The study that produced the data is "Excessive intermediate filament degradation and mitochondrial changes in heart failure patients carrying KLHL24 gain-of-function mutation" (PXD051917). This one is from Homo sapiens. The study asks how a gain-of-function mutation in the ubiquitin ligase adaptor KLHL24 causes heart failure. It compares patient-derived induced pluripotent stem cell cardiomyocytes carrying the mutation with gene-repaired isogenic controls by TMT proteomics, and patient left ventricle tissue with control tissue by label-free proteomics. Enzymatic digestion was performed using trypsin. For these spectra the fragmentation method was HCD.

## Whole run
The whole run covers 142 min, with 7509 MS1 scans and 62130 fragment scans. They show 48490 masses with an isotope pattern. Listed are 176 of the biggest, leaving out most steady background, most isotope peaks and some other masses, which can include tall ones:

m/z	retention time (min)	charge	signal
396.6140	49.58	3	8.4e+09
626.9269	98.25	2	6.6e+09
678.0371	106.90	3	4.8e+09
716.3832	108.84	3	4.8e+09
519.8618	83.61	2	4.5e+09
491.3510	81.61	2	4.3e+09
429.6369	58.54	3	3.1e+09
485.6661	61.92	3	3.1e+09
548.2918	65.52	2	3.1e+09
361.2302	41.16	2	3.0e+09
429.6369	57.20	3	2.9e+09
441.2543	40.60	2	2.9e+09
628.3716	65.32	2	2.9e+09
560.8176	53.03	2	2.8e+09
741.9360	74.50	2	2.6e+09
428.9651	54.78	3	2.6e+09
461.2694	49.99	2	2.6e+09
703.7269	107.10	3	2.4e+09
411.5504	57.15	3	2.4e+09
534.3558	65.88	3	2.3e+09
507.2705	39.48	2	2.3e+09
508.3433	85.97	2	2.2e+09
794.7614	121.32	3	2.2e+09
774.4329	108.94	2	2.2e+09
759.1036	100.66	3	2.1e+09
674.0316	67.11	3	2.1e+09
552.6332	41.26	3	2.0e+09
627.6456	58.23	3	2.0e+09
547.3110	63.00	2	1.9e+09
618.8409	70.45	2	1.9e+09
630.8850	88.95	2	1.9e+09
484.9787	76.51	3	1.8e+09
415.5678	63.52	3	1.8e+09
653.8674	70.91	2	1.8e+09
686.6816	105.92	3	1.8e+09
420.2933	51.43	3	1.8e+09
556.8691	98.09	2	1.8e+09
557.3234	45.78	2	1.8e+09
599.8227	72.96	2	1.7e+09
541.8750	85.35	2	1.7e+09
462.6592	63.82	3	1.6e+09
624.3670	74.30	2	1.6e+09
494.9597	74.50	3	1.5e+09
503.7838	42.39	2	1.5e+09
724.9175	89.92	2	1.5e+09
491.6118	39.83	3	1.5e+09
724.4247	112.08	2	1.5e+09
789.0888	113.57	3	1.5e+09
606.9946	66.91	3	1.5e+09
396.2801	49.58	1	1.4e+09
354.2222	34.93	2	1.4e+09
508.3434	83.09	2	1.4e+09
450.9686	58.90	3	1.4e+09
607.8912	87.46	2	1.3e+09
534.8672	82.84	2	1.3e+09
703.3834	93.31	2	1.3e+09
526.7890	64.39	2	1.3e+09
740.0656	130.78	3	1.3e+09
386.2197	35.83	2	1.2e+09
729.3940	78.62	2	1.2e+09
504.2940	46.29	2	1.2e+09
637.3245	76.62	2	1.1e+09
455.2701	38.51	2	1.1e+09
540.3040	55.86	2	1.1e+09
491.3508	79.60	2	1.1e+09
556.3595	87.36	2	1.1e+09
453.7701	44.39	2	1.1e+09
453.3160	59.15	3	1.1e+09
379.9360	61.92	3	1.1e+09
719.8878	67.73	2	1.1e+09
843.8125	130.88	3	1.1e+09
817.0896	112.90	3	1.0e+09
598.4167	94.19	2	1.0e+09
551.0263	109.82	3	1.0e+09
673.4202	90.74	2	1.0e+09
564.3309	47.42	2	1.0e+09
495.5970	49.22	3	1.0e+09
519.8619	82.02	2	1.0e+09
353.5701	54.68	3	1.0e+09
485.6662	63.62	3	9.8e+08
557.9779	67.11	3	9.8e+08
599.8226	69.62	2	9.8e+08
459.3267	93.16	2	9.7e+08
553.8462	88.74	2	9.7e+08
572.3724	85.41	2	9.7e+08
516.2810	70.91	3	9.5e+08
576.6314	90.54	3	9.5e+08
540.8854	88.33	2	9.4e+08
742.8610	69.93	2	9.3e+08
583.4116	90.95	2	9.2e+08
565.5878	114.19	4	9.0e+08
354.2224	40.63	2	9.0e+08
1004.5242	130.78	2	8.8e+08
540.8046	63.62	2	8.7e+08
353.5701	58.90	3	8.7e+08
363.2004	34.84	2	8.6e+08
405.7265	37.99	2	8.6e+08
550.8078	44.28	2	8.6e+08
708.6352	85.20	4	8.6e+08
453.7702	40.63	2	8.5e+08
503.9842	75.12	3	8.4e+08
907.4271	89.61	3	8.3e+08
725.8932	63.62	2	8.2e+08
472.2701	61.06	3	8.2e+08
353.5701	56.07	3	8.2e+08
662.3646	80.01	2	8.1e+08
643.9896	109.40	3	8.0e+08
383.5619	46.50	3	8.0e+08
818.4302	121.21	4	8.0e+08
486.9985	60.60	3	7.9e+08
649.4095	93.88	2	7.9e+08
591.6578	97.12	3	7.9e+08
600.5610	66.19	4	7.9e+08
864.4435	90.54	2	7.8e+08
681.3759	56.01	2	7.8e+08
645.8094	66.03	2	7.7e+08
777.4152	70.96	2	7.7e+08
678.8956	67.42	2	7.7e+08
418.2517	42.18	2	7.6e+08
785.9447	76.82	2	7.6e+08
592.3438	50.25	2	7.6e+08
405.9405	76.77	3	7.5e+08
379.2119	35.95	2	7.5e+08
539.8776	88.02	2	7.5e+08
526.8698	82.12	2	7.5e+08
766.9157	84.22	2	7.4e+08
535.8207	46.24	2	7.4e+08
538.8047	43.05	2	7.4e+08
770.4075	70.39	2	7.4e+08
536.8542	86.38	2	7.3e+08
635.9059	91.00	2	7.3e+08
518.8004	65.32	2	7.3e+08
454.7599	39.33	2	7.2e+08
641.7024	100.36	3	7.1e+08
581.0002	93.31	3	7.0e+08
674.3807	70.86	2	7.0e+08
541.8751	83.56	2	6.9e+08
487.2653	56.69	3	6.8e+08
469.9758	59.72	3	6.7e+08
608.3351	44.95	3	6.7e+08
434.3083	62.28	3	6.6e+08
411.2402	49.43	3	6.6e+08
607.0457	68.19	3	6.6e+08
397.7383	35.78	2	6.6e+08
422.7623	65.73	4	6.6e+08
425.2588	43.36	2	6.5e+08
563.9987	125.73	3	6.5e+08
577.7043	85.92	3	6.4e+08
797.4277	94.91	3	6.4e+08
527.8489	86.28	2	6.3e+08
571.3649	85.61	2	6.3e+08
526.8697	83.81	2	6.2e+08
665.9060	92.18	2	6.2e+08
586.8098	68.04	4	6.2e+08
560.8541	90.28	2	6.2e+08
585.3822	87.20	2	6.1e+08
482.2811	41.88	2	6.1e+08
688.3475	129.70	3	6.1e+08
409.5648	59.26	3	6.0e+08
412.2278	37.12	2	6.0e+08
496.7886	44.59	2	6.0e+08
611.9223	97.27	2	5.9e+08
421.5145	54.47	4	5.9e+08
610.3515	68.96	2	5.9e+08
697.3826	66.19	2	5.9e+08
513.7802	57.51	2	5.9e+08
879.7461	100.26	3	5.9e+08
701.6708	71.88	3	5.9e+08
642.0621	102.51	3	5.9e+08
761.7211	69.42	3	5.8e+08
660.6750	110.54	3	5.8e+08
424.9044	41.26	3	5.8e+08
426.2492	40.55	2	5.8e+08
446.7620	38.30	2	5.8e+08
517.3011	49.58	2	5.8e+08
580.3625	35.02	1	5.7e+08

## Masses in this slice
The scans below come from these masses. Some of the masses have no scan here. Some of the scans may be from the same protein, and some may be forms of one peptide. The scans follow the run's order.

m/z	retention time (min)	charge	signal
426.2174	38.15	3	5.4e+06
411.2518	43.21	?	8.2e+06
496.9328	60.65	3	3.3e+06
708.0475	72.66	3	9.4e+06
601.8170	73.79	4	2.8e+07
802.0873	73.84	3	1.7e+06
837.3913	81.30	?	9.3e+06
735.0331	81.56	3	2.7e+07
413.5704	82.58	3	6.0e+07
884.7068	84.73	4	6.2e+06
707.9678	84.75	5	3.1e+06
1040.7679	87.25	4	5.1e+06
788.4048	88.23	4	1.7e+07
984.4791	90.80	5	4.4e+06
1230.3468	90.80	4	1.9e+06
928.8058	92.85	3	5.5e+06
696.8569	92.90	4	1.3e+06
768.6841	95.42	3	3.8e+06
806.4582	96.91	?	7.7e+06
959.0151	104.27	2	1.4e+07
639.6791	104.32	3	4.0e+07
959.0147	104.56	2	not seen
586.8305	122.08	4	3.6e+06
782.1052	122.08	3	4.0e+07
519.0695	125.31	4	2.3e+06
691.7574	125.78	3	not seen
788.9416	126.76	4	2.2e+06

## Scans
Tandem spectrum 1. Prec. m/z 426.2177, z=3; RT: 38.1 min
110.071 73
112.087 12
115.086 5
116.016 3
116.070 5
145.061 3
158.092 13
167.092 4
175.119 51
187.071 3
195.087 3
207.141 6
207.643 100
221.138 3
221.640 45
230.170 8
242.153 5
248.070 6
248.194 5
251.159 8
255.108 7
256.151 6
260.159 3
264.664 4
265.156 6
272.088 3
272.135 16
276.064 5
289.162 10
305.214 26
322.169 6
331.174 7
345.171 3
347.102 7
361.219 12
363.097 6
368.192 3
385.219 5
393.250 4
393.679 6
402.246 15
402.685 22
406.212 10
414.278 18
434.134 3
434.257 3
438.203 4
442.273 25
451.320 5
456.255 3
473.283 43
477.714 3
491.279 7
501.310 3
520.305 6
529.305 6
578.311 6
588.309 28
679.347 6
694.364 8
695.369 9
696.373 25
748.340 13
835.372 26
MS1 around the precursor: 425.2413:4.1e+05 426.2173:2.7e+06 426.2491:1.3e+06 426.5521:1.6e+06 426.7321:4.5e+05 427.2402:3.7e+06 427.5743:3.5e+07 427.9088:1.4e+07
What it could be:
* [TMTpro]-HSC[Carbamidomethyl]DALNR, probability 99%
Source protein: Pyridoxal-dependent decarboxylase domain-containing protein 1 (PDXDC1, Q6P996)
Peak labels:
110.071: immonium H
175.119: y1+
221.640: b1++
473.283: y4+
588.309: y5+
305.214: tag ion
835.372: y7+
442.273: b1+
402.685: b4++
414.278: a1+
272.135: y2-NH3+
402.246: y3+
748.340: y6+
158.092: y1-NH3+
112.087: immonium R-NH3
289.162: y2+
347.102: C[Carbamidomethyl]DA internal
265.156: b2++
529.305: b2+
393.679: b4-H2O++
256.151: b2-H2O++
363.097: SC[Carbamidomethyl]D internal
248.070: SC[Carbamidomethyl] internal
276.064: C[Carbamidomethyl]D internal
385.219: y3-NH3+
438.203: b5++
187.071: DA internal
434.134: SC[Carbamidomethyl]DA internal
501.310: a2+
456.255: y4-NH3+
345.171: b3++

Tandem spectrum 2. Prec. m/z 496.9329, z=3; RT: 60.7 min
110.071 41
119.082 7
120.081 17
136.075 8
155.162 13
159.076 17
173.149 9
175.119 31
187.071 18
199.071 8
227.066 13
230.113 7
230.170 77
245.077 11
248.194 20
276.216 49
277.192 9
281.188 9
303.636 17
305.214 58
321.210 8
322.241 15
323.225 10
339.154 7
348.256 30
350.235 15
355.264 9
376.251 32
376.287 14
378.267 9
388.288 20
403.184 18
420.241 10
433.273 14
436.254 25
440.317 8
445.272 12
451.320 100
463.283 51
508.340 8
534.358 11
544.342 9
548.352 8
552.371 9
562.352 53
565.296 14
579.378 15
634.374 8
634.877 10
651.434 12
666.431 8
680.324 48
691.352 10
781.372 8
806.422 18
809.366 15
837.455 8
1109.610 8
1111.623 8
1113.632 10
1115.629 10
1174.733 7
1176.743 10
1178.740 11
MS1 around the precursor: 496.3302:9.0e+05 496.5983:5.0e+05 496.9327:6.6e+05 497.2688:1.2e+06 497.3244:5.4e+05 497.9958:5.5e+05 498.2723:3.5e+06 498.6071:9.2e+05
What it could be:
* [TMTpro]-MEDETQK[TMTpro], probability 99%
Source protein: Phosphatidylinositol transfer protein beta isoform (PITPNB, P48739)
Peak labels:
451.320: y1+
305.214: tag ion
562.352: y2-NH3+
680.324: b3+
436.254: b1+
809.366: b4+
579.378: y2+
565.296: b2+
781.372: a4+

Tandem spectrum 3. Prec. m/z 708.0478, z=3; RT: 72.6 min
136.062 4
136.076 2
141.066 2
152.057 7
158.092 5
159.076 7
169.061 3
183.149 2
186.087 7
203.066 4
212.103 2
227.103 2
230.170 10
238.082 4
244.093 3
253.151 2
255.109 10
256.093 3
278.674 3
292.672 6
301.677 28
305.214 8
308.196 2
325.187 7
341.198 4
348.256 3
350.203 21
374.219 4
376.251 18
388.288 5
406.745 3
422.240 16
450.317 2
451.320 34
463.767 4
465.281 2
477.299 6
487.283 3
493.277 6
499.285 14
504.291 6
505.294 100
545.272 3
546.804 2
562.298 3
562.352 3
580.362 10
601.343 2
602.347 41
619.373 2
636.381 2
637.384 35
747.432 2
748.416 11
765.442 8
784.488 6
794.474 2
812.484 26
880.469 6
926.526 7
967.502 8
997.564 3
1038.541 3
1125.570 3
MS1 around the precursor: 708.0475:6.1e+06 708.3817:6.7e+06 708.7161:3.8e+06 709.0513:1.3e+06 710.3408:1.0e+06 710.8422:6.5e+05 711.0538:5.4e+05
What it could be:
* [TMTpro]-AEPPLNASASDQGEK[TMTpro], probability 99%
Source protein: Hypoxia up-regulated protein 1 (HYOU1, Q9Y4L1)
Peak labels:
505.294: b2+
602.347: b3+
637.384: y3+
451.320: y1+
812.484: b5+
376.251: b1+
422.240: PPLN internal
748.416: y4-NH3+
580.362: y2+
967.502: y6+
305.214: tag ion
765.442: y4+
186.087: NA internal
325.187: PLN internal
159.076: AS internal
926.526: b6+
477.299: a2+
784.488: a5+
493.277: PPLNA internal
880.469: y5+
158.092: NA-CO internal
203.066: SD internal
374.219: y4-H2O++
244.093: DQ internal
997.564: b7+
348.256: a1+
1038.541: y7+
487.283: b2-H2O+
562.352: y2-H2O+
1125.570: y8+
141.066: AS-H2O internal
308.196: PPL internal
619.373: y3-H2O+
794.474: b5-H2O+
747.432: y4-H2O+
227.103: EP internal

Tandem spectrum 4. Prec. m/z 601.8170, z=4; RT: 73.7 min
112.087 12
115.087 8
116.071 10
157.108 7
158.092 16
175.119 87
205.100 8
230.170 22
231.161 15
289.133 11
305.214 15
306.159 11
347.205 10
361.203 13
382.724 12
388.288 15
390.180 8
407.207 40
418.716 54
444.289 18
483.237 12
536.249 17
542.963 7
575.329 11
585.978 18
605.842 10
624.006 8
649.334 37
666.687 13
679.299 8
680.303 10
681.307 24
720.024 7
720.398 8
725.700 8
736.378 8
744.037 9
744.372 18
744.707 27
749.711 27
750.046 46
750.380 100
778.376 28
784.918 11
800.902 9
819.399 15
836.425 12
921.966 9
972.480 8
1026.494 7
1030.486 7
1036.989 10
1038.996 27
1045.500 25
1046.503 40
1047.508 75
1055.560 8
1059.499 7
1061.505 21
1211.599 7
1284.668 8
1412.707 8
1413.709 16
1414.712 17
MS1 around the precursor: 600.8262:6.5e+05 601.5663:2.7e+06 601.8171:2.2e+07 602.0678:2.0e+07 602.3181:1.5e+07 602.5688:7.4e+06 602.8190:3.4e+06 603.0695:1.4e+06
What it could be:
* [TMTpro]-RMEDETQK[TMTpro]ELETMR, probability 99%
Source protein: Phosphatidylinositol transfer protein beta isoform (PITPNB, P48739)
Peak labels:
175.119: y1+
418.716: b4++
407.207: y3+
649.334: y5+
778.376: y6+
585.978: b9+++
536.249: y4+
158.092: y1-NH3+
819.399: b4-NH3+
305.214: tag ion
231.161: b1++
666.687: b11+++
361.203: b3++
836.425: b4+
112.087: immonium R-NH3
483.237: b5++
575.329: b2-NH3+
784.918: y10++
289.133: y2-NH3+
306.159: y2+
605.842: y7++
720.398: y9++
972.480: y13++
390.180: y3-NH3+
542.963: b8+++
157.108: y1-H2O+

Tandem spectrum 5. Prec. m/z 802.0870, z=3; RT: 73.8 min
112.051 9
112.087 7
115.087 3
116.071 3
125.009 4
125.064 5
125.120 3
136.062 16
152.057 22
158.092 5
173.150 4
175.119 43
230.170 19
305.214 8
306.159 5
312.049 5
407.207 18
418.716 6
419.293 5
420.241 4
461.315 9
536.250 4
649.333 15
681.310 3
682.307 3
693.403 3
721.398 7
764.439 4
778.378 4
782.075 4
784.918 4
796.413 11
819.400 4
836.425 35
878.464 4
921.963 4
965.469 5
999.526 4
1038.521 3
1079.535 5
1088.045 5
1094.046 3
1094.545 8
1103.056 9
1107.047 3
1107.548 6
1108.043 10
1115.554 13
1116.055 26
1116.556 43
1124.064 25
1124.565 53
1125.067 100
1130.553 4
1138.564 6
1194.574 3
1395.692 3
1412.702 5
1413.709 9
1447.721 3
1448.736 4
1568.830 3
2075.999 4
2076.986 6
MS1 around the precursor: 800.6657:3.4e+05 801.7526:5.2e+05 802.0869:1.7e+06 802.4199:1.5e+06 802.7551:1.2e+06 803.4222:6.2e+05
The same neutral mass as scan 4, in a different charge state and at about the same time. Recurring here: that scan's b4++, y1+, y2+, y3+, y4+, y5+, y6+ and y10++.
What it could be:
* [TMTpro]-RMEDETQK[TMTpro]ELETMR, probability 99%
Source protein: Phosphatidylinositol transfer protein beta isoform (PITPNB, P48739)
Peak labels:
175.119: y1+
836.425: b4+
407.207: y3+
649.333: y5+
796.413: precursor-NH3+++
1108.043: b13-NH3++ 2nd isotope
461.315: b1+
305.214: tag ion
721.398: b3+
112.087: immonium R-NH3
418.716: b4++
1107.548: b13-NH3++ isotope
306.159: y2+
965.469: b5+
158.092: y1-NH3+
819.400: b4-NH3+
784.918: y10++
878.464: b9++
999.526: b11++
536.250: y4+
778.378: y6+
693.403: a3+
1568.830: y10+
1107.047: b13-NH3++
1194.574: b7+

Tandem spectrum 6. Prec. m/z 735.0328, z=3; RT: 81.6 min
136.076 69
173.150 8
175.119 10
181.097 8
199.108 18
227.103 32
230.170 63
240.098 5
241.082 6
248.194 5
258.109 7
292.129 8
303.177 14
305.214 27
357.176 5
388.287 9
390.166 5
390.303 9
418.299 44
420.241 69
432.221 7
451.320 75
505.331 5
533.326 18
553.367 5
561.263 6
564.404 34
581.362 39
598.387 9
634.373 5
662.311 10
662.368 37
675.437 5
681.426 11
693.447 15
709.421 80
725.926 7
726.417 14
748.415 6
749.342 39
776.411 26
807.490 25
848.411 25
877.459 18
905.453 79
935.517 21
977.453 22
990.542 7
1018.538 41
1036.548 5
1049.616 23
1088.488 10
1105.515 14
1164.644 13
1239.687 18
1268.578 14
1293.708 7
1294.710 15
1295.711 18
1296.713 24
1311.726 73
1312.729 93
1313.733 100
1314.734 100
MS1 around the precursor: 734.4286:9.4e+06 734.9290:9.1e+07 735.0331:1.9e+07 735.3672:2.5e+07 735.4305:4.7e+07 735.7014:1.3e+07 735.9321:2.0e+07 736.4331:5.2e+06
What it could be:
* [TMTpro]-LYQPEYQEVSTEEQR, probability 99%
Source protein: Hypoxia up-regulated protein 1 (HYOU1, Q9Y4L1)
Peak labels:
709.421: b3+
136.076: immonium Y
418.299: b1+
749.342: y6+
581.362: b2+
305.214: tag ion
848.411: y7+
977.453: y8+
935.517: b5+
1105.515: y9+
1268.578: y10+
303.177: y2+
681.426: a3+
662.311: y5+
175.119: y1+
1088.488: y9-NH3+
390.303: a1+
432.221: y3+
561.263: y4+
553.367: a2+
357.176: QEV internal
390.166: PEY internal

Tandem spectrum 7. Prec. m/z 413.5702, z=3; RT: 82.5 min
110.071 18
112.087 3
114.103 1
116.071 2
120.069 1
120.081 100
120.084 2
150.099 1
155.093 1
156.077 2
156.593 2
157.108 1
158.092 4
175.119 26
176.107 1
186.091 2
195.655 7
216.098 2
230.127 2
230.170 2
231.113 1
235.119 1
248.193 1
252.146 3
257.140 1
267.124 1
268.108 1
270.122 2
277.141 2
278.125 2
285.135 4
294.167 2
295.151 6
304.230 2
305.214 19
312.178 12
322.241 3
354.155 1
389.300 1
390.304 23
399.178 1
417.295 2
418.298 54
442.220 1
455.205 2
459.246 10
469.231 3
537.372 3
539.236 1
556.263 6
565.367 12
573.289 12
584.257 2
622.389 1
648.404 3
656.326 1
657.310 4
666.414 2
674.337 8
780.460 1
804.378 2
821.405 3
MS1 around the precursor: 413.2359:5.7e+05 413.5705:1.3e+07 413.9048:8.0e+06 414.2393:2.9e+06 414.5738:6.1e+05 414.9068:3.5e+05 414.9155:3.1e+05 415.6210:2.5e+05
What it could be:
* [TMTpro]-IFTNFHR, probability 65%
* [TMTpro]-LFTNFHR, probability 35%
Mass alone cannot separate the I and L versions.
Source protein: Phosphatidylinositol transfer protein beta isoform (PITPNB, P48739) (or a close relative)
Peak labels (first sequence):
120.081: immonium F
418.298: b1+
175.119: y1+
390.304: a1+
305.214: tag ion
110.071: immonium H
565.367: b2+
573.289: y4+
312.178: y2+
459.246: y3+
674.337: y5+
556.263: y4-NH3+
295.151: y2-NH3+
158.092: y1-NH3+
657.310: y5-NH3+
285.135: FH internal
537.372: a2+
821.405: y6+
648.404: b3-H2O+
112.087: immonium R-NH3
156.593: y2++
666.414: b3+
216.098: TN internal
804.378: y6-NH3+
230.127: y3++
294.167: y2-H2O+
442.220: y3-NH3+
780.460: b4+
257.140: FH-CO internal
656.326: y5-H2O+
157.108: y1-H2O+
399.178: NFH internal

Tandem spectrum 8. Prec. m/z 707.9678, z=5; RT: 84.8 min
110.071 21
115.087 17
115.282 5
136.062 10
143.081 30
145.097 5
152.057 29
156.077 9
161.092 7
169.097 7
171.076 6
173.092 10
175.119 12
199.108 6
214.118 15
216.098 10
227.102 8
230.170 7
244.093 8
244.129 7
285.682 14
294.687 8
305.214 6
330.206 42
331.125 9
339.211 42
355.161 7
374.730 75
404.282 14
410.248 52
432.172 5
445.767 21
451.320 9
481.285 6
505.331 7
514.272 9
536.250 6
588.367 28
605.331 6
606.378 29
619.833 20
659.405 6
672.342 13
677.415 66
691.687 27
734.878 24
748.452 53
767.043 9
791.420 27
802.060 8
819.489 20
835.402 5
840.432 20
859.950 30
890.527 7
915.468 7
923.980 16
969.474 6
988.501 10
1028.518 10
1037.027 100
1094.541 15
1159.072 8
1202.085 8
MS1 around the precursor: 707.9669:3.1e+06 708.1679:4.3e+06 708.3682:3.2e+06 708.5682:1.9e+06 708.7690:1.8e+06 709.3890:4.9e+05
What it could be:
* [TMTpro]-VTTAAAAAATSQDPEQHLTELREPAPGTNQR, probability 99%
Source protein: COP9 signalosome complex subunit 7a (COPS7A, Q9UBW8)
Peak labels:
1037.027: y18++
677.415: b4+
748.452: b5+
143.081: AA internal
859.950: y15++
606.378: b3+
588.367: b3-H2O+
691.687: y18+++
791.420: y14++
734.878: y13++
110.071: immonium H
840.432: y8+
819.489: b6+
619.833: y11++
115.087: AA-CO internal
923.980: y16++
214.118: AAA internal
1094.541: y19++
404.282: b1+
672.342: y6+
175.119: y1+
1028.518: y18-NH3++
173.092: TA internal
988.501: y17++
216.098: SQ internal
331.125: SQD internal
244.093: QD internal
227.102: PE internal
1202.085: y21++
169.097: PA internal
505.331: b2+
915.468: y16-NH3++
355.161: PEQ internal
890.527: b7+
244.129: TAA internal
659.405: b4-H2O+
305.214: tag ion
199.108: PE-CO internal
969.474: y9+
145.097: TA-CO internal
835.402: y22+++
432.172: TSQD internal

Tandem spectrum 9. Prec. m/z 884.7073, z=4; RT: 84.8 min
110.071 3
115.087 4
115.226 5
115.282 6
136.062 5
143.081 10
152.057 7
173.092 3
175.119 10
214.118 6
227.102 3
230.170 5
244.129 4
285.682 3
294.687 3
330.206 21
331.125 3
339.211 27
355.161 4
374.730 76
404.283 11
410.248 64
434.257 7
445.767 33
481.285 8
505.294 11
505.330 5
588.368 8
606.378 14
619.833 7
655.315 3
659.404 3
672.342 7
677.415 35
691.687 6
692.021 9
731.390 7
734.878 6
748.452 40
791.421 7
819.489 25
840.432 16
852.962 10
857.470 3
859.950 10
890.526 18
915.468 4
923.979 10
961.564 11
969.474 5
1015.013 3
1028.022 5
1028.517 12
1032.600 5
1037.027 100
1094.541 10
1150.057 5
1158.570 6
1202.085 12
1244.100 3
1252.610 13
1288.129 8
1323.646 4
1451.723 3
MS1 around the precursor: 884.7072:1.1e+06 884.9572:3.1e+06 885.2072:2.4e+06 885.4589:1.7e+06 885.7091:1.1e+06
Same neutral mass as scan 8, in a different charge state and at about the same time. Shared peaks include scan 8's y13++, y14++, y15++, y16++, y18++, y18+++, y19++ and y21++.
What it could be:
* [TMTpro]-VTTAAAAAATSQDPEQHLTELREPAPGTNQR, probability 99%
Source protein: COP9 signalosome complex subunit 7a (COPS7A, Q9UBW8)
Peak labels:
1037.027: y18++
748.452: b5+
677.415: b4+
819.489: b6+
890.526: b7+
840.432: y8+
606.378: b3+
1252.610: y22++
1202.085: y21++
1028.517: y18-NH3++
404.283: b1+
961.564: b8+
923.979: y16++
859.950: y15++
1094.541: y19++
143.081: AA internal
175.119: y1+
692.021: y18+++ isotope
588.368: b3-H2O+
1288.129: y23++
672.342: y6+
791.421: y14++
619.833: y11++
214.118: AAA internal
691.687: y18+++
734.878: y13++
1158.570: y20++
1150.057: y20-NH3++
1028.022: y18-H2O++
505.330: b2+
1032.600: b9+
969.474: y9+
1323.646: y24++
115.087: AA-CO internal
355.161: PEQ internal
244.129: TAA internal
915.468: y16-NH3++
173.092: TA internal
1244.100: y22-NH3++
659.404: b4-H2O+
227.102: PE internal
655.315: y6-NH3+
110.071: immonium H
331.125: SQD internal
1451.723: y13-NH3+

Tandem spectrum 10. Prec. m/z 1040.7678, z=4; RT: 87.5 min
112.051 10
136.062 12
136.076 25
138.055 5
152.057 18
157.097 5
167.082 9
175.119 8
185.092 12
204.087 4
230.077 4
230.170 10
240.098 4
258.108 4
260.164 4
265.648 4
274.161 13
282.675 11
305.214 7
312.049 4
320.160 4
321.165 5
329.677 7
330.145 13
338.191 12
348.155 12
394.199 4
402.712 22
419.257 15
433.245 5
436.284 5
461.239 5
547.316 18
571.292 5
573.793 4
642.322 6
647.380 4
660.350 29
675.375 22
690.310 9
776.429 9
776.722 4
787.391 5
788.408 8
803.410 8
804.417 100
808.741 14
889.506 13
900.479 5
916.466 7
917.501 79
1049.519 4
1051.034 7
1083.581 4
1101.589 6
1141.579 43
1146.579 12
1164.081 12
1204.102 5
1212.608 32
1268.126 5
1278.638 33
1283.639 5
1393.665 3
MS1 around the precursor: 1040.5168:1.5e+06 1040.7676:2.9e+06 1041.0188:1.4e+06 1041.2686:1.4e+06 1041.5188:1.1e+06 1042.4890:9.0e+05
What it could be:
* [TMTpro]-NQQEIPSYLNDEPPEGSMK[TMTpro]DHPQQQPGMLSR as its M+1 isotope, probability 98%
Source protein: Transmembrane protein 263 (TMEM263, Q8WUH6)
Peak labels:
804.417: b4+
917.501: b5+
1141.579: y10+
1278.638: y11+
1212.608: y19++
660.350: y6+
136.076: immonium Y
675.375: b3+
547.316: b2+
419.257: b1+
808.741: y19+++
889.506: a5+
330.145: PSY-H2O internal
1164.081: y18++
348.155: PSY internal
185.092: PS internal
167.082: PS-H2O internal
690.310: PSYLND internal
175.119: y1+
788.408: y7+
1051.034: y16++
916.466: y8+
305.214: tag ion
1101.589: b7+
1204.102: y19-NH3++
461.239: IPSY internal
1268.126: y20-H2O++
787.391: b4-NH3+
571.292: y10++
157.097: PS-CO internal
900.479: b5-NH3+
1083.581: b7-H2O+
230.077: ND internal
240.098: QE-H2O internal
258.108: QE internal
647.380: a3+
1393.665: y12+

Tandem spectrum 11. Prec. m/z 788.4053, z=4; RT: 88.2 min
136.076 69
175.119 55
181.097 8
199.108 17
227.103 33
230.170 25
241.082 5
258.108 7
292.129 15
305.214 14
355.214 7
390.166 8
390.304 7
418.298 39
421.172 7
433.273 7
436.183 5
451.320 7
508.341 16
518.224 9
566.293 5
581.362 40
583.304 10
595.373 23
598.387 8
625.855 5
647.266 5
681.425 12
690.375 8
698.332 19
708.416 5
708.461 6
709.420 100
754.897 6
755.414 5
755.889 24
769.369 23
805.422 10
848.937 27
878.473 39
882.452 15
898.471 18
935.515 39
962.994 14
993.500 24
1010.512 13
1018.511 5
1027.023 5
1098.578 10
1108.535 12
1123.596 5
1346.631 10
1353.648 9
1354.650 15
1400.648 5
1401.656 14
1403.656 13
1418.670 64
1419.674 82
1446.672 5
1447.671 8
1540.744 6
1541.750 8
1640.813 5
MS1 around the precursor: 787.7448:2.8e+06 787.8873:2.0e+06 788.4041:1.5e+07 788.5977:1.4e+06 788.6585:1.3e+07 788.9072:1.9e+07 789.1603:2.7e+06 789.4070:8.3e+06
Against scan 6, this peptide measures about 947.52 Da heavier. Recurring here: that scan's b1+, b2+, b3+ and b5+.
What it could be:
* [TMTpro]-LYQPEYQEVSTEEQREEISGK[TMTpro], probability 99%
Source protein: Hypoxia up-regulated protein 1 (HYOU1, Q9Y4L1)
Peak labels:
709.420: b3+
136.076: immonium Y
581.362: b2+
418.298: b1+
935.515: b5+
227.103: PE internal
848.937: y12++
595.373: y3+
898.471: y13++
199.108: PE-CO internal
508.341: y2+
292.129: YQ internal
305.214: tag ion
962.994: y14++
681.425: a3+
1098.578: b6+
805.422: y11++
518.224: YQPE internal
390.166: PEY internal
690.375: y9++
451.320: y1+
421.172: EYQ internal
258.108: QE internal
390.304: a1+
754.897: y10++
708.461: y4+
1027.023: y15++
625.855: y8++
566.293: y12+++
647.266: PEYQE internal
1018.511: y15-NH3++

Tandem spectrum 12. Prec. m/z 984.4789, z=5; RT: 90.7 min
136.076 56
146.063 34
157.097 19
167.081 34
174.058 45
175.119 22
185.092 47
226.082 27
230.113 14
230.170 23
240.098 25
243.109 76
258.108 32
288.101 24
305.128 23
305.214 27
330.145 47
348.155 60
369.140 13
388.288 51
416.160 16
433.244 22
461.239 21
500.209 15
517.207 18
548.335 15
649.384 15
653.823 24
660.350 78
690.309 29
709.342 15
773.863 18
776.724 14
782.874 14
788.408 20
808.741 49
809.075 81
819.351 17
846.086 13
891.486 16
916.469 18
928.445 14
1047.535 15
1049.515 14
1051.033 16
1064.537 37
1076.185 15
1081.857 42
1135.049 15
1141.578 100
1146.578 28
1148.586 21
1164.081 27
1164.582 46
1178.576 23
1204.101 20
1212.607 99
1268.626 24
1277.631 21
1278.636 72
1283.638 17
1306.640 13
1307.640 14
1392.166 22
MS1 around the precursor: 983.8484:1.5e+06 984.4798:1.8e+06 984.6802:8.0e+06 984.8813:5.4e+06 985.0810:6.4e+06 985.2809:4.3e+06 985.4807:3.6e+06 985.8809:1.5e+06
What it could be:
* [Acetyl]-MNQTDK[TMTpro]NQQEIPSYLNDEPPEGSMK[TMTpro]DHPQQQPGMLSR, probability 90%
Source protein: Transmembrane protein 263 (TMEM263, Q8WUH6)
Peak labels:
1141.578: y10+
1212.607: y19++
809.075: y19+++ isotope
660.350: y6+
243.109: NQ internal
1278.636: y11+
348.155: PSY internal
136.076: immonium Y
808.741: y19+++
330.145: PSY-H2O internal
185.092: PS internal
1164.582: y18++ isotope
174.058: b1+
1064.537: b6+
167.081: PS-H2O internal
146.063: a1+
258.108: QE internal
690.309: PSYLND internal
305.214: tag ion
1164.081: y18++
240.098: QE-H2O internal
1268.626: y20-NH3++
653.823: b8++
288.101: b2+
1178.576: b7+
175.119: y1+
461.239: IPSY internal
788.408: y7+
1204.101: y19-NH3++
157.097: PS-CO internal
916.469: y8+
517.207: b4+
773.863: b10-NH3++
1051.033: y16++
416.160: b3+
500.209: NQQE internal
548.335: DK[TMTpro] internal
649.384: TDK[TMTpro] internal
709.342: b9-NH3++
230.113: QT internal
1307.640: b8+ isotope
1306.640: b8+

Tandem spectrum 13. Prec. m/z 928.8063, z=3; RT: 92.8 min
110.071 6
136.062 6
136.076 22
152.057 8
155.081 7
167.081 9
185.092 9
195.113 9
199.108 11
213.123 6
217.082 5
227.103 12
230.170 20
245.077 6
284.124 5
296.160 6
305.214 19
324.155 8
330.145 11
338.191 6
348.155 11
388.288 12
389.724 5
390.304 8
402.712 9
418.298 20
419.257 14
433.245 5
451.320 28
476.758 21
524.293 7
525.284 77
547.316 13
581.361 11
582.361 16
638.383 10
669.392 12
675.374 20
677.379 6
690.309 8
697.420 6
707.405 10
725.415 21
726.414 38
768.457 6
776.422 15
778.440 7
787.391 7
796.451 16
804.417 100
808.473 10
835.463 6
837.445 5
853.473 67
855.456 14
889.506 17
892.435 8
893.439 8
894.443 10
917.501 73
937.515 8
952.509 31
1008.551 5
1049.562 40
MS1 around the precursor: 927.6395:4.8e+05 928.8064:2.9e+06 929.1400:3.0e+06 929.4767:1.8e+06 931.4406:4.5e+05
What it could be:
* [TMTpro]-NQQEIPSYLNDEPPEGSMK[TMTpro], probability 99%
Source protein: Transmembrane protein 263 (TMEM263, Q8WUH6)
Peak labels:
804.417: b4+
525.284: y7++
917.501: b5+
1049.562: y7+
726.414: y4+
952.509: y6+
451.320: y1+
136.076: immonium Y
476.758: y6++
675.374: b3+
305.214: tag ion
889.506: a5+
582.361: y2+
776.422: a4+
855.456: y5+
419.257: b1+
547.316: b2+
227.103: EP internal
669.392: y3+
330.145: PSY-H2O internal
348.155: PSY internal
199.108: EP-CO internal
167.081: PS-H2O internal
195.113: PP internal
185.092: PS internal
690.309: PSYLND internal
324.155: EPP internal
787.391: b4-NH3+
245.077: DE internal
217.082: DE-CO internal
284.124: PEG internal
837.445: y5-H2O+

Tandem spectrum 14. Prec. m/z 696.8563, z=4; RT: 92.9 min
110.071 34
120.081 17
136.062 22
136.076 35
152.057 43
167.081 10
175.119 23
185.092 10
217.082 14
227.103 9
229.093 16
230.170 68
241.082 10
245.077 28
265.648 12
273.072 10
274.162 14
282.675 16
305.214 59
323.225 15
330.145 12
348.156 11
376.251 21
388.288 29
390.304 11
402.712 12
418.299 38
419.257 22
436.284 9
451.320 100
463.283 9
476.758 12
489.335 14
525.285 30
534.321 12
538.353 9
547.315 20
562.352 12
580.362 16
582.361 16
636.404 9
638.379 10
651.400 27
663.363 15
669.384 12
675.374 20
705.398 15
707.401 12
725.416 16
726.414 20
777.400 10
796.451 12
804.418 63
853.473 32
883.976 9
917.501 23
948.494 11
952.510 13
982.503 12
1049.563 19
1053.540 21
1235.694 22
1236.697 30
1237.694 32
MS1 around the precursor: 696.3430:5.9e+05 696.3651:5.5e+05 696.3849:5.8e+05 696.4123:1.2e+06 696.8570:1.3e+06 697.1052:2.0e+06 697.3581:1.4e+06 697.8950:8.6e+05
The same neutral mass as scan 13, at another charge and at about the same time. Recurring here: scan 13's b5+, y1+, y2+, y4+, y6+, y6++, y7+ and y7++.
What it could be:
* [TMTpro]-NQQEIPSYLNDEPPEGSMK[TMTpro], probability 99%
Source protein: Transmembrane protein 263 (TMEM263, Q8WUH6)
Peak labels:
451.320: y1+
804.418: b4+
305.214: tag ion
136.076: immonium Y
525.285: y7++
917.501: b5+
419.257: b1+
547.315: b2+
726.414: y4+
675.374: b3+
1049.563: y7+
582.361: y2+
952.510: y6+
476.758: y6++
330.145: PSY-H2O internal
348.156: PSY internal

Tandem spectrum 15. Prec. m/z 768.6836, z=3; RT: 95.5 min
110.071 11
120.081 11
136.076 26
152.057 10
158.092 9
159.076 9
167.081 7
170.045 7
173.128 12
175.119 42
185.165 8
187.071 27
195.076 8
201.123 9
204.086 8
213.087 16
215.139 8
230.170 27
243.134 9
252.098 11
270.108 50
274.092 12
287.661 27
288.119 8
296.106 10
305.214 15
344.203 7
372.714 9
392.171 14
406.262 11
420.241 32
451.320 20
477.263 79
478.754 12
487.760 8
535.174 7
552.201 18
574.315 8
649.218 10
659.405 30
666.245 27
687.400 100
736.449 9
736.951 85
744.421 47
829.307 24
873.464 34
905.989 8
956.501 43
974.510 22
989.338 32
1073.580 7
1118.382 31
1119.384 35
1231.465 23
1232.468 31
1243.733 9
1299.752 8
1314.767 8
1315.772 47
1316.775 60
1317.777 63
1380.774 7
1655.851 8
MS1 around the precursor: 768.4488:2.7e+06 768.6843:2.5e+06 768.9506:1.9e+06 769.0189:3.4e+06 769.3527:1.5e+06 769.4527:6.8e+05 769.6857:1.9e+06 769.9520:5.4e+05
What it could be:
* [TMTpro]-DGPLGETVLEC[Carbamidomethyl]YNC[Carbamidomethyl]GC[Carbamidomethyl]R, probability 99%
Source protein: Regulator of nonsense transcripts 1 (UPF1, Q92900)
Peak labels:
687.400: b4+
477.263: b2+
270.108: GET-H2O internal
744.421: b5+
956.501: b7-H2O+
175.119: y1+
1119.384: y8+ isotope
873.464: b6+
420.241: b1+
989.338: y7+
1232.468: y9+ isotope
1118.382: y8+
659.405: a4+
187.071: GE internal
666.245: y5+
136.076: immonium Y
829.307: y6+
1231.465: y9+
974.510: b7+
552.201: y4+
305.214: tag ion
392.171: y3+
173.128: TV-CO internal
649.218: y5-NH3+
159.076: GE-CO internal
158.092: y1-NH3+
201.123: TV internal
243.134: LE internal
288.119: GET internal
574.315: b3+
215.139: LE-CO internal
535.174: y4-NH3+
1073.580: b8+

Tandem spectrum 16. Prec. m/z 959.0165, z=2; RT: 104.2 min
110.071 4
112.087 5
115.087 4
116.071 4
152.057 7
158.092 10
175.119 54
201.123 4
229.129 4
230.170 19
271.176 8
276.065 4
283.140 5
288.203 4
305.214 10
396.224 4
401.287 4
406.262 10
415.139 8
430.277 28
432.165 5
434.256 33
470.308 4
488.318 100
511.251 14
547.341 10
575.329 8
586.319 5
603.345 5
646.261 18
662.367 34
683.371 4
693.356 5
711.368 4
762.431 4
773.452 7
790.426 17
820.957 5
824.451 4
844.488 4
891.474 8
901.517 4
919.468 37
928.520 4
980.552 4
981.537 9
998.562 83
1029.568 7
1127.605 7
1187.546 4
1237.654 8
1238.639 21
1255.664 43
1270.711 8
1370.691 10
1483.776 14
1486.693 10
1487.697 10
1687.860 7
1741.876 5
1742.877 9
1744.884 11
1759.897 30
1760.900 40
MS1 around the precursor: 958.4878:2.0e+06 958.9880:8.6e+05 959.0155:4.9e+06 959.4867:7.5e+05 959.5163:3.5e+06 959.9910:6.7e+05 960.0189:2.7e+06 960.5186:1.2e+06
What it could be:
* [TMTpro]-ELDQEPGAGLDSLIR, probability 99%
Source protein: Integrin beta-1-binding protein 2 (ITGB1BP2, Q9UKP3)
Peak labels:
488.318: y4+
998.562: y10+
175.119: y1+
1255.664: y12+
919.468: b5+
662.367: b3+
434.256: b1+
1238.639: y12-NH3+
790.426: b4+
511.251: PGAGLD internal
1483.776: y14+
547.341: b2+
1370.691: y13+
406.262: a1+
158.092: y1-NH3+
305.214: tag ion
981.537: y10-NH3+
891.474: a5+
271.176: y2-NH3+
1237.654: y12-H2O+
1127.605: y11+
773.452: y7+
112.087: immonium R-NH3
603.345: y5+
283.140: PGAG internal
586.319: y5-NH3+
288.203: y2+
762.431: a4+
201.123: SL internal
844.488: y8+
401.287: y3+
901.517: y9+
396.224: PGAGL internal
470.308: y4-H2O+
980.552: y10-H2O+

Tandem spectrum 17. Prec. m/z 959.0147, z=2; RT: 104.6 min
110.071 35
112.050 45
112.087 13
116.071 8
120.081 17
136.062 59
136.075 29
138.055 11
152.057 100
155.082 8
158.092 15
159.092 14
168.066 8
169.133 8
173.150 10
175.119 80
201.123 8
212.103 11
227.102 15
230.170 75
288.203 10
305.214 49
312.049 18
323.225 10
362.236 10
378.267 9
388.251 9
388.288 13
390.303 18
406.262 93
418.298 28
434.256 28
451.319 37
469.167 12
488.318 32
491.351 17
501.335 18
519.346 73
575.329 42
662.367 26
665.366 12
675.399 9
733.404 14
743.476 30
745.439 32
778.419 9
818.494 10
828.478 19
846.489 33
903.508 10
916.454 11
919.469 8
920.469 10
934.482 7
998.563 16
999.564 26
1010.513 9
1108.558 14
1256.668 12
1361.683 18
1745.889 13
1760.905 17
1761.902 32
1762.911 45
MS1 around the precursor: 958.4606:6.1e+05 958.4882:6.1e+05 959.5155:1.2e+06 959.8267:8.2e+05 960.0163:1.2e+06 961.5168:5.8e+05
Same precursor as scan 16 and at about the same time. Recurring here: scan 16's b1+, b3+, b5+, y1+, y2+, y4+ and y10+.
What it could be:
* [TMTpro]-ELDQEPGAGLDSLIR, probability 90%
Source protein: Integrin beta-1-binding protein 2 (ITGB1BP2, Q9UKP3)
Peak labels:
406.262: a1+
175.119: y1+
519.346: a2+
305.214: tag ion
488.318: y4+
434.256: b1+
662.367: b3+
998.563: y10+
158.092: y1-NH3+
112.087: immonium R-NH3
288.203: y2+
919.469: b5+

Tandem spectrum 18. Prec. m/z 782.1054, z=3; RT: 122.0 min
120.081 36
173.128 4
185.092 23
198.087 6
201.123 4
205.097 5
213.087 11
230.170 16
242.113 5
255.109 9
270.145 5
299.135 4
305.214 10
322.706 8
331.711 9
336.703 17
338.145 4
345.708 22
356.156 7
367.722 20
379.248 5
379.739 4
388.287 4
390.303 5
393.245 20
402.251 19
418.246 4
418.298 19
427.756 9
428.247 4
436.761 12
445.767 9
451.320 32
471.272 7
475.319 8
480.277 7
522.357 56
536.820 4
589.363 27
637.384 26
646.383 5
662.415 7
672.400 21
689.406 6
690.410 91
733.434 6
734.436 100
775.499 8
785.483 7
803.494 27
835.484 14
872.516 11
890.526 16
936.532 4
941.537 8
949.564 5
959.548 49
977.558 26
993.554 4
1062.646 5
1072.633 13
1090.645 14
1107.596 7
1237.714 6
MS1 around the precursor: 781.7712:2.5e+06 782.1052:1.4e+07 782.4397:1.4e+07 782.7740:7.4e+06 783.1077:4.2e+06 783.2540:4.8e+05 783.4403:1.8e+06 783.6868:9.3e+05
What it could be:
* [TMTpro]-LGNTISSLFGGGTTPDAK[TMTpro], probability 99%
Source protein: Hypoxia up-regulated protein 1 (HYOU1, Q9Y4L1)
Peak labels:
734.436: y4+
690.410: b4+
522.357: y2+
959.548: b7-H2O+
120.081: immonium F
451.320: y1+
589.363: b3+
803.494: b5+
977.558: b7+
637.384: y3+
185.092: PD-CO internal
672.400: b4-H2O+
367.722: y4++
418.298: b1+
890.526: b6+
1090.645: b8+
835.484: y5+
1072.633: b8-H2O+
213.087: PD internal
872.516: b6-H2O+
305.214: tag ion
475.319: b2+
775.499: a5+
1107.596: y9+
785.483: b5-H2O+
662.415: a4+
1237.714: b9+
205.097: FG internal
1062.646: a8+
949.564: a7+
390.303: a1+
418.246: y5++
173.128: IS-CO internal
201.123: IS internal
993.554: y7+
936.532: y6+

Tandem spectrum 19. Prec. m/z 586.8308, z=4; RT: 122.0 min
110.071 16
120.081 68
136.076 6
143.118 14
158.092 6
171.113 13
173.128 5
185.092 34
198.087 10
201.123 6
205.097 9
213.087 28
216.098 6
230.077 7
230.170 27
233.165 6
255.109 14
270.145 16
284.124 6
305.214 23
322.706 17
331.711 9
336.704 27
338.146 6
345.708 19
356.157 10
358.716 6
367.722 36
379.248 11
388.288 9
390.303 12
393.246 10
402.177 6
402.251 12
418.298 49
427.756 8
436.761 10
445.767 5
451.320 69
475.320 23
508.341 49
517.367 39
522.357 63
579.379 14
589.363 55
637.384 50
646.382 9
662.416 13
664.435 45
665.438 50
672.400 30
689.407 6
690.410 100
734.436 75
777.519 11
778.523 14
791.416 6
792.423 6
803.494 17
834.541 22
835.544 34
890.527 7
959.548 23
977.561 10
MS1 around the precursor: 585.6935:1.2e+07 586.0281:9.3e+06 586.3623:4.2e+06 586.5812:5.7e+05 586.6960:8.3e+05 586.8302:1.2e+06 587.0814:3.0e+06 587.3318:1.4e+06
The same neutral mass as scan 18, in a different charge state and at about the same time. Shared peaks include scan 18's b5+, b6+, b7+, y1+, y2+, y3+, y4+ and y4++.
What it could be:
* [TMTpro]-LGNTISSLFGGGTTPDAK[TMTpro], probability 99%
Source protein: Hypoxia up-regulated protein 1 (HYOU1, Q9Y4L1)
Peak labels:
690.410: b4+
734.436: y4+
451.320: y1+
120.081: immonium F
522.357: y2+
589.363: b3+
637.384: y3+
418.298: b1+
367.722: y4++
185.092: PD-CO internal
672.400: b4-H2O+
213.087: PD internal
305.214: tag ion
959.548: b7-H2O+
475.320: b2+
803.494: b5+
662.416: a4+
390.303: a1+
198.087: NT-H2O internal
977.561: b7+
205.097: FG internal
890.527: b6+
284.124: PDA internal
358.716: y4-H2O++
216.098: NT internal
201.123: IS internal
173.128: IS-CO internal

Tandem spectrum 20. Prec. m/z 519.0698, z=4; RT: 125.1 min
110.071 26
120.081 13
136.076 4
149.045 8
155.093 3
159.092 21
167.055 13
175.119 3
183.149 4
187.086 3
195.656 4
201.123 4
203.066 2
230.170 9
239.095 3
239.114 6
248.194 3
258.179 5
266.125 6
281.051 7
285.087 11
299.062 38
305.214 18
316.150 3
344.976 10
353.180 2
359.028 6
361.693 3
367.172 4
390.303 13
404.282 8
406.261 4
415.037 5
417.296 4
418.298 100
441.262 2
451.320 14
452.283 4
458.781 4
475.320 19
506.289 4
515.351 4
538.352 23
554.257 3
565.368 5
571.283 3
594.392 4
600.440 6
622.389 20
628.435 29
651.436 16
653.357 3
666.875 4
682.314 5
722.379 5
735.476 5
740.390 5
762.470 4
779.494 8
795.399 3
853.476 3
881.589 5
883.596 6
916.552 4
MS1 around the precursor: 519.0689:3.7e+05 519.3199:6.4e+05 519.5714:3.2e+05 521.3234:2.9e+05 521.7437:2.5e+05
What it could be:
* [TMTpro]-IPLLSDLTHQISK[TMTpro], probability 99%
Source protein: Peroxiredoxin-4 (PRDX4, Q13162)
Peak labels:
418.298: b1+
628.435: b3+
110.071: immonium H
538.352: y2+
305.214: tag ion
651.436: y3+
451.320: y1+
390.303: a1+
779.494: y4+
600.440: a3+
266.125: HQ internal
239.114: TH internal
515.351: b2+
367.172: THQ internal
201.123: LS internal
458.781: y5++
666.875: y9++
916.552: y5+
762.470: y4-NH3+
316.150: LSD internal
203.066: SD internal

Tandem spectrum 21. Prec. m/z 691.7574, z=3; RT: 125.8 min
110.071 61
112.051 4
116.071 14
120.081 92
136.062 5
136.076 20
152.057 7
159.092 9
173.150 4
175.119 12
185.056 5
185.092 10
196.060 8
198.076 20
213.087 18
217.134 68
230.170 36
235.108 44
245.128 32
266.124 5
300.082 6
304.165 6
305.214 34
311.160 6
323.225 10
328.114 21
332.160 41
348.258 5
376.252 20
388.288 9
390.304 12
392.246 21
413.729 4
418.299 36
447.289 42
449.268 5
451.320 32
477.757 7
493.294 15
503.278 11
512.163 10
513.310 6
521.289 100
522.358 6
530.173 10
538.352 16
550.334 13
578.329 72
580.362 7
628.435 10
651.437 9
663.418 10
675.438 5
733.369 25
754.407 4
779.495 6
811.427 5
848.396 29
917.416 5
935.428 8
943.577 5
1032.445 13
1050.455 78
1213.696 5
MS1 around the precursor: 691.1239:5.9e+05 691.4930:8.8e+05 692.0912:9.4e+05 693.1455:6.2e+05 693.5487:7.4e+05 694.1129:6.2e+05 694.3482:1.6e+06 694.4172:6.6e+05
Same neutral mass as scan 20, at another charge. Recurring here: that scan's b1+, b3+, y1+, y2+, y3+ and y4+.
What it could be:
* [TMTpro]-IPLLSDLTHQISK[TMTpro], probability 90%
Source protein: Peroxiredoxin-4 (PRDX4, Q13162)
Peak labels:
110.071: immonium H
418.299: b1+
305.214: tag ion
451.320: y1+
538.352: y2+
390.304: a1+
628.435: b3+
651.437: y3+
779.495: y4+
943.577: b6+

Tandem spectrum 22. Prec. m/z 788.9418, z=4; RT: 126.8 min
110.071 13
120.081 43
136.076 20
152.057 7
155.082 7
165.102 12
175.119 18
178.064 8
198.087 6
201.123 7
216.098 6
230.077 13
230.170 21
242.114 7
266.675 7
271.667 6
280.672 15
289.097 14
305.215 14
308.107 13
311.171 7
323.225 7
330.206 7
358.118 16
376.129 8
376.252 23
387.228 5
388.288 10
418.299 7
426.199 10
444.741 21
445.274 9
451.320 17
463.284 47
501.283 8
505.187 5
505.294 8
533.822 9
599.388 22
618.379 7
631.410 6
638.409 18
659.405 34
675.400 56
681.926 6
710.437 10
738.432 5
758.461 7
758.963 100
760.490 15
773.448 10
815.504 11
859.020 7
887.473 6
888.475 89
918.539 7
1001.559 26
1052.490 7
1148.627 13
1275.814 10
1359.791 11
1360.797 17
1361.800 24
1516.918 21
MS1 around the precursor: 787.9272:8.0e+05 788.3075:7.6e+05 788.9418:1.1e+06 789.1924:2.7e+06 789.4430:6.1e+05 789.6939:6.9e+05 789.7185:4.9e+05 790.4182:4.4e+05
What it could be:
* [TMTpro]-ASPVNDIFC[Carbamidomethyl]QSLPGSPFK[TMTpro]PLTLR, probability 99%
Source protein: Endoplasmic reticulum lectin 1 (ERLEC1, Q96DZ1)
Peak labels:
758.963: y11++
888.475: b6+
463.284: b2+
120.081: immonium F
659.405: b4+
1001.559: b7+
376.252: b1+
599.388: y5+
1516.918: y11+
175.119: y1+
638.409: y8++
358.118: C[Carbamidomethyl]QS-H2O internal
305.215: tag ion
289.097: C[Carbamidomethyl]Q internal
1148.627: b8+
308.107: FC[Carbamidomethyl] internal
230.077: ND internal
815.504: y12++
710.437: y10++
426.199: PVND internal
773.448: b5+
1275.814: y8+
445.274: b2-H2O+
376.129: C[Carbamidomethyl]QS internal
242.114: PGS internal
201.123: SL internal
311.171: PVN internal
918.539: PGSPFK[TMTpro] internal
155.082: PG internal
859.020: y13++
198.087: QS-H2O internal
216.098: QS internal
681.926: y9++
631.410: a4+

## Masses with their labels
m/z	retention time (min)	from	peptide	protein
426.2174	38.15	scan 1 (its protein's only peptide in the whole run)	[TMTpro]-HSC[Carbamidomethyl]DALNR	PDXDC1 (rests on one peptide)
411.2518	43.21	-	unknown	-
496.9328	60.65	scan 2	[TMTpro]-MEDETQK[TMTpro]	PITPNB
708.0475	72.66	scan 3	[TMTpro]-AEPPLNASASDQGEK[TMTpro]	HYOU1
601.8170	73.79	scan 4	[TMTpro]-RMEDETQK[TMTpro]ELETMR	PITPNB
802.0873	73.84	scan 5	[TMTpro]-RMEDETQK[TMTpro]ELETMR	PITPNB
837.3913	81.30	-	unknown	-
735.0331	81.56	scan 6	[TMTpro]-LYQPEYQEVSTEEQR	HYOU1
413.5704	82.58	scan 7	[TMTpro]-IFTNFHR (I or L uncertain)	PITPNB (or a close relative)
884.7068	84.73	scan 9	[TMTpro]-VTTAAAAAATSQDPEQHLTELREPAPGTNQR	COPS7A
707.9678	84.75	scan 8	[TMTpro]-VTTAAAAAATSQDPEQHLTELREPAPGTNQR	COPS7A
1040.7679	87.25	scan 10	[TMTpro]-NQQEIPSYLNDEPPEGSMK[TMTpro]DHPQQQPGMLSR as its M+1 isotope	TMEM263
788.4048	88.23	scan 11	[TMTpro]-LYQPEYQEVSTEEQREEISGK[TMTpro]	HYOU1
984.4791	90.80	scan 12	[Acetyl]-MNQTDK[TMTpro]NQQEIPSYLNDEPPEGSMK[TMTpro]DHPQQQPGMLSR	TMEM263
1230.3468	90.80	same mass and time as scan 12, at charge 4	[Acetyl]-MNQTDK[TMTpro]NQQEIPSYLNDEPPEGSMK[TMTpro]DHPQQQPGMLSR	TMEM263
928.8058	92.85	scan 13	[TMTpro]-NQQEIPSYLNDEPPEGSMK[TMTpro]	TMEM263
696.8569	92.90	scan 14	[TMTpro]-NQQEIPSYLNDEPPEGSMK[TMTpro]	TMEM263
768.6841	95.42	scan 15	[TMTpro]-DGPLGETVLEC[Carbamidomethyl]YNC[Carbamidomethyl]GC[Carbamidomethyl]R	UPF1
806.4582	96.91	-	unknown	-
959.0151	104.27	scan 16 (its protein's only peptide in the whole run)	[TMTpro]-ELDQEPGAGLDSLIR	ITGB1BP2 (rests on one peptide)
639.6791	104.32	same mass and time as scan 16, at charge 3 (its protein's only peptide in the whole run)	[TMTpro]-ELDQEPGAGLDSLIR	ITGB1BP2 (rests on one peptide)
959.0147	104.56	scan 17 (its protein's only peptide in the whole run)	[TMTpro]-ELDQEPGAGLDSLIR	ITGB1BP2 (rests on one peptide)
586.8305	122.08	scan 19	[TMTpro]-LGNTISSLFGGGTTPDAK[TMTpro]	HYOU1
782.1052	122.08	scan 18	[TMTpro]-LGNTISSLFGGGTTPDAK[TMTpro]	HYOU1
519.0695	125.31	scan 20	[TMTpro]-IPLLSDLTHQISK[TMTpro]	PRDX4
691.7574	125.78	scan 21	[TMTpro]-IPLLSDLTHQISK[TMTpro]	PRDX4
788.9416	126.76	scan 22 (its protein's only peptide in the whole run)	[TMTpro]-ASPVNDIFC[Carbamidomethyl]QSLPGSPFK[TMTpro]PLTLR	ERLEC1 (rests on one peptide)

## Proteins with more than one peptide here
- Scans 2, 4, 5 and 7: 3 peptides of Phosphatidylinositol transfer protein beta isoform (PITPNB, P48739). These scans cover residues 220-226 and 245-258 of its 271 residues. 1 of the peptides could also come from a close relative.
- Scans 3, 6, 11, 18 and 19: 4 peptides of Hypoxia up-regulated protein 1 (HYOU1, Q9Y4L1). These scans cover residues 577-594, 754-774 and 926-940 of its 999 residues.
- Scans 10, 12, 13 and 14: 3 peptides of Transmembrane protein 263 (TMEM263, Q8WUH6). These scans cover residues 1-37 of its 116 residues.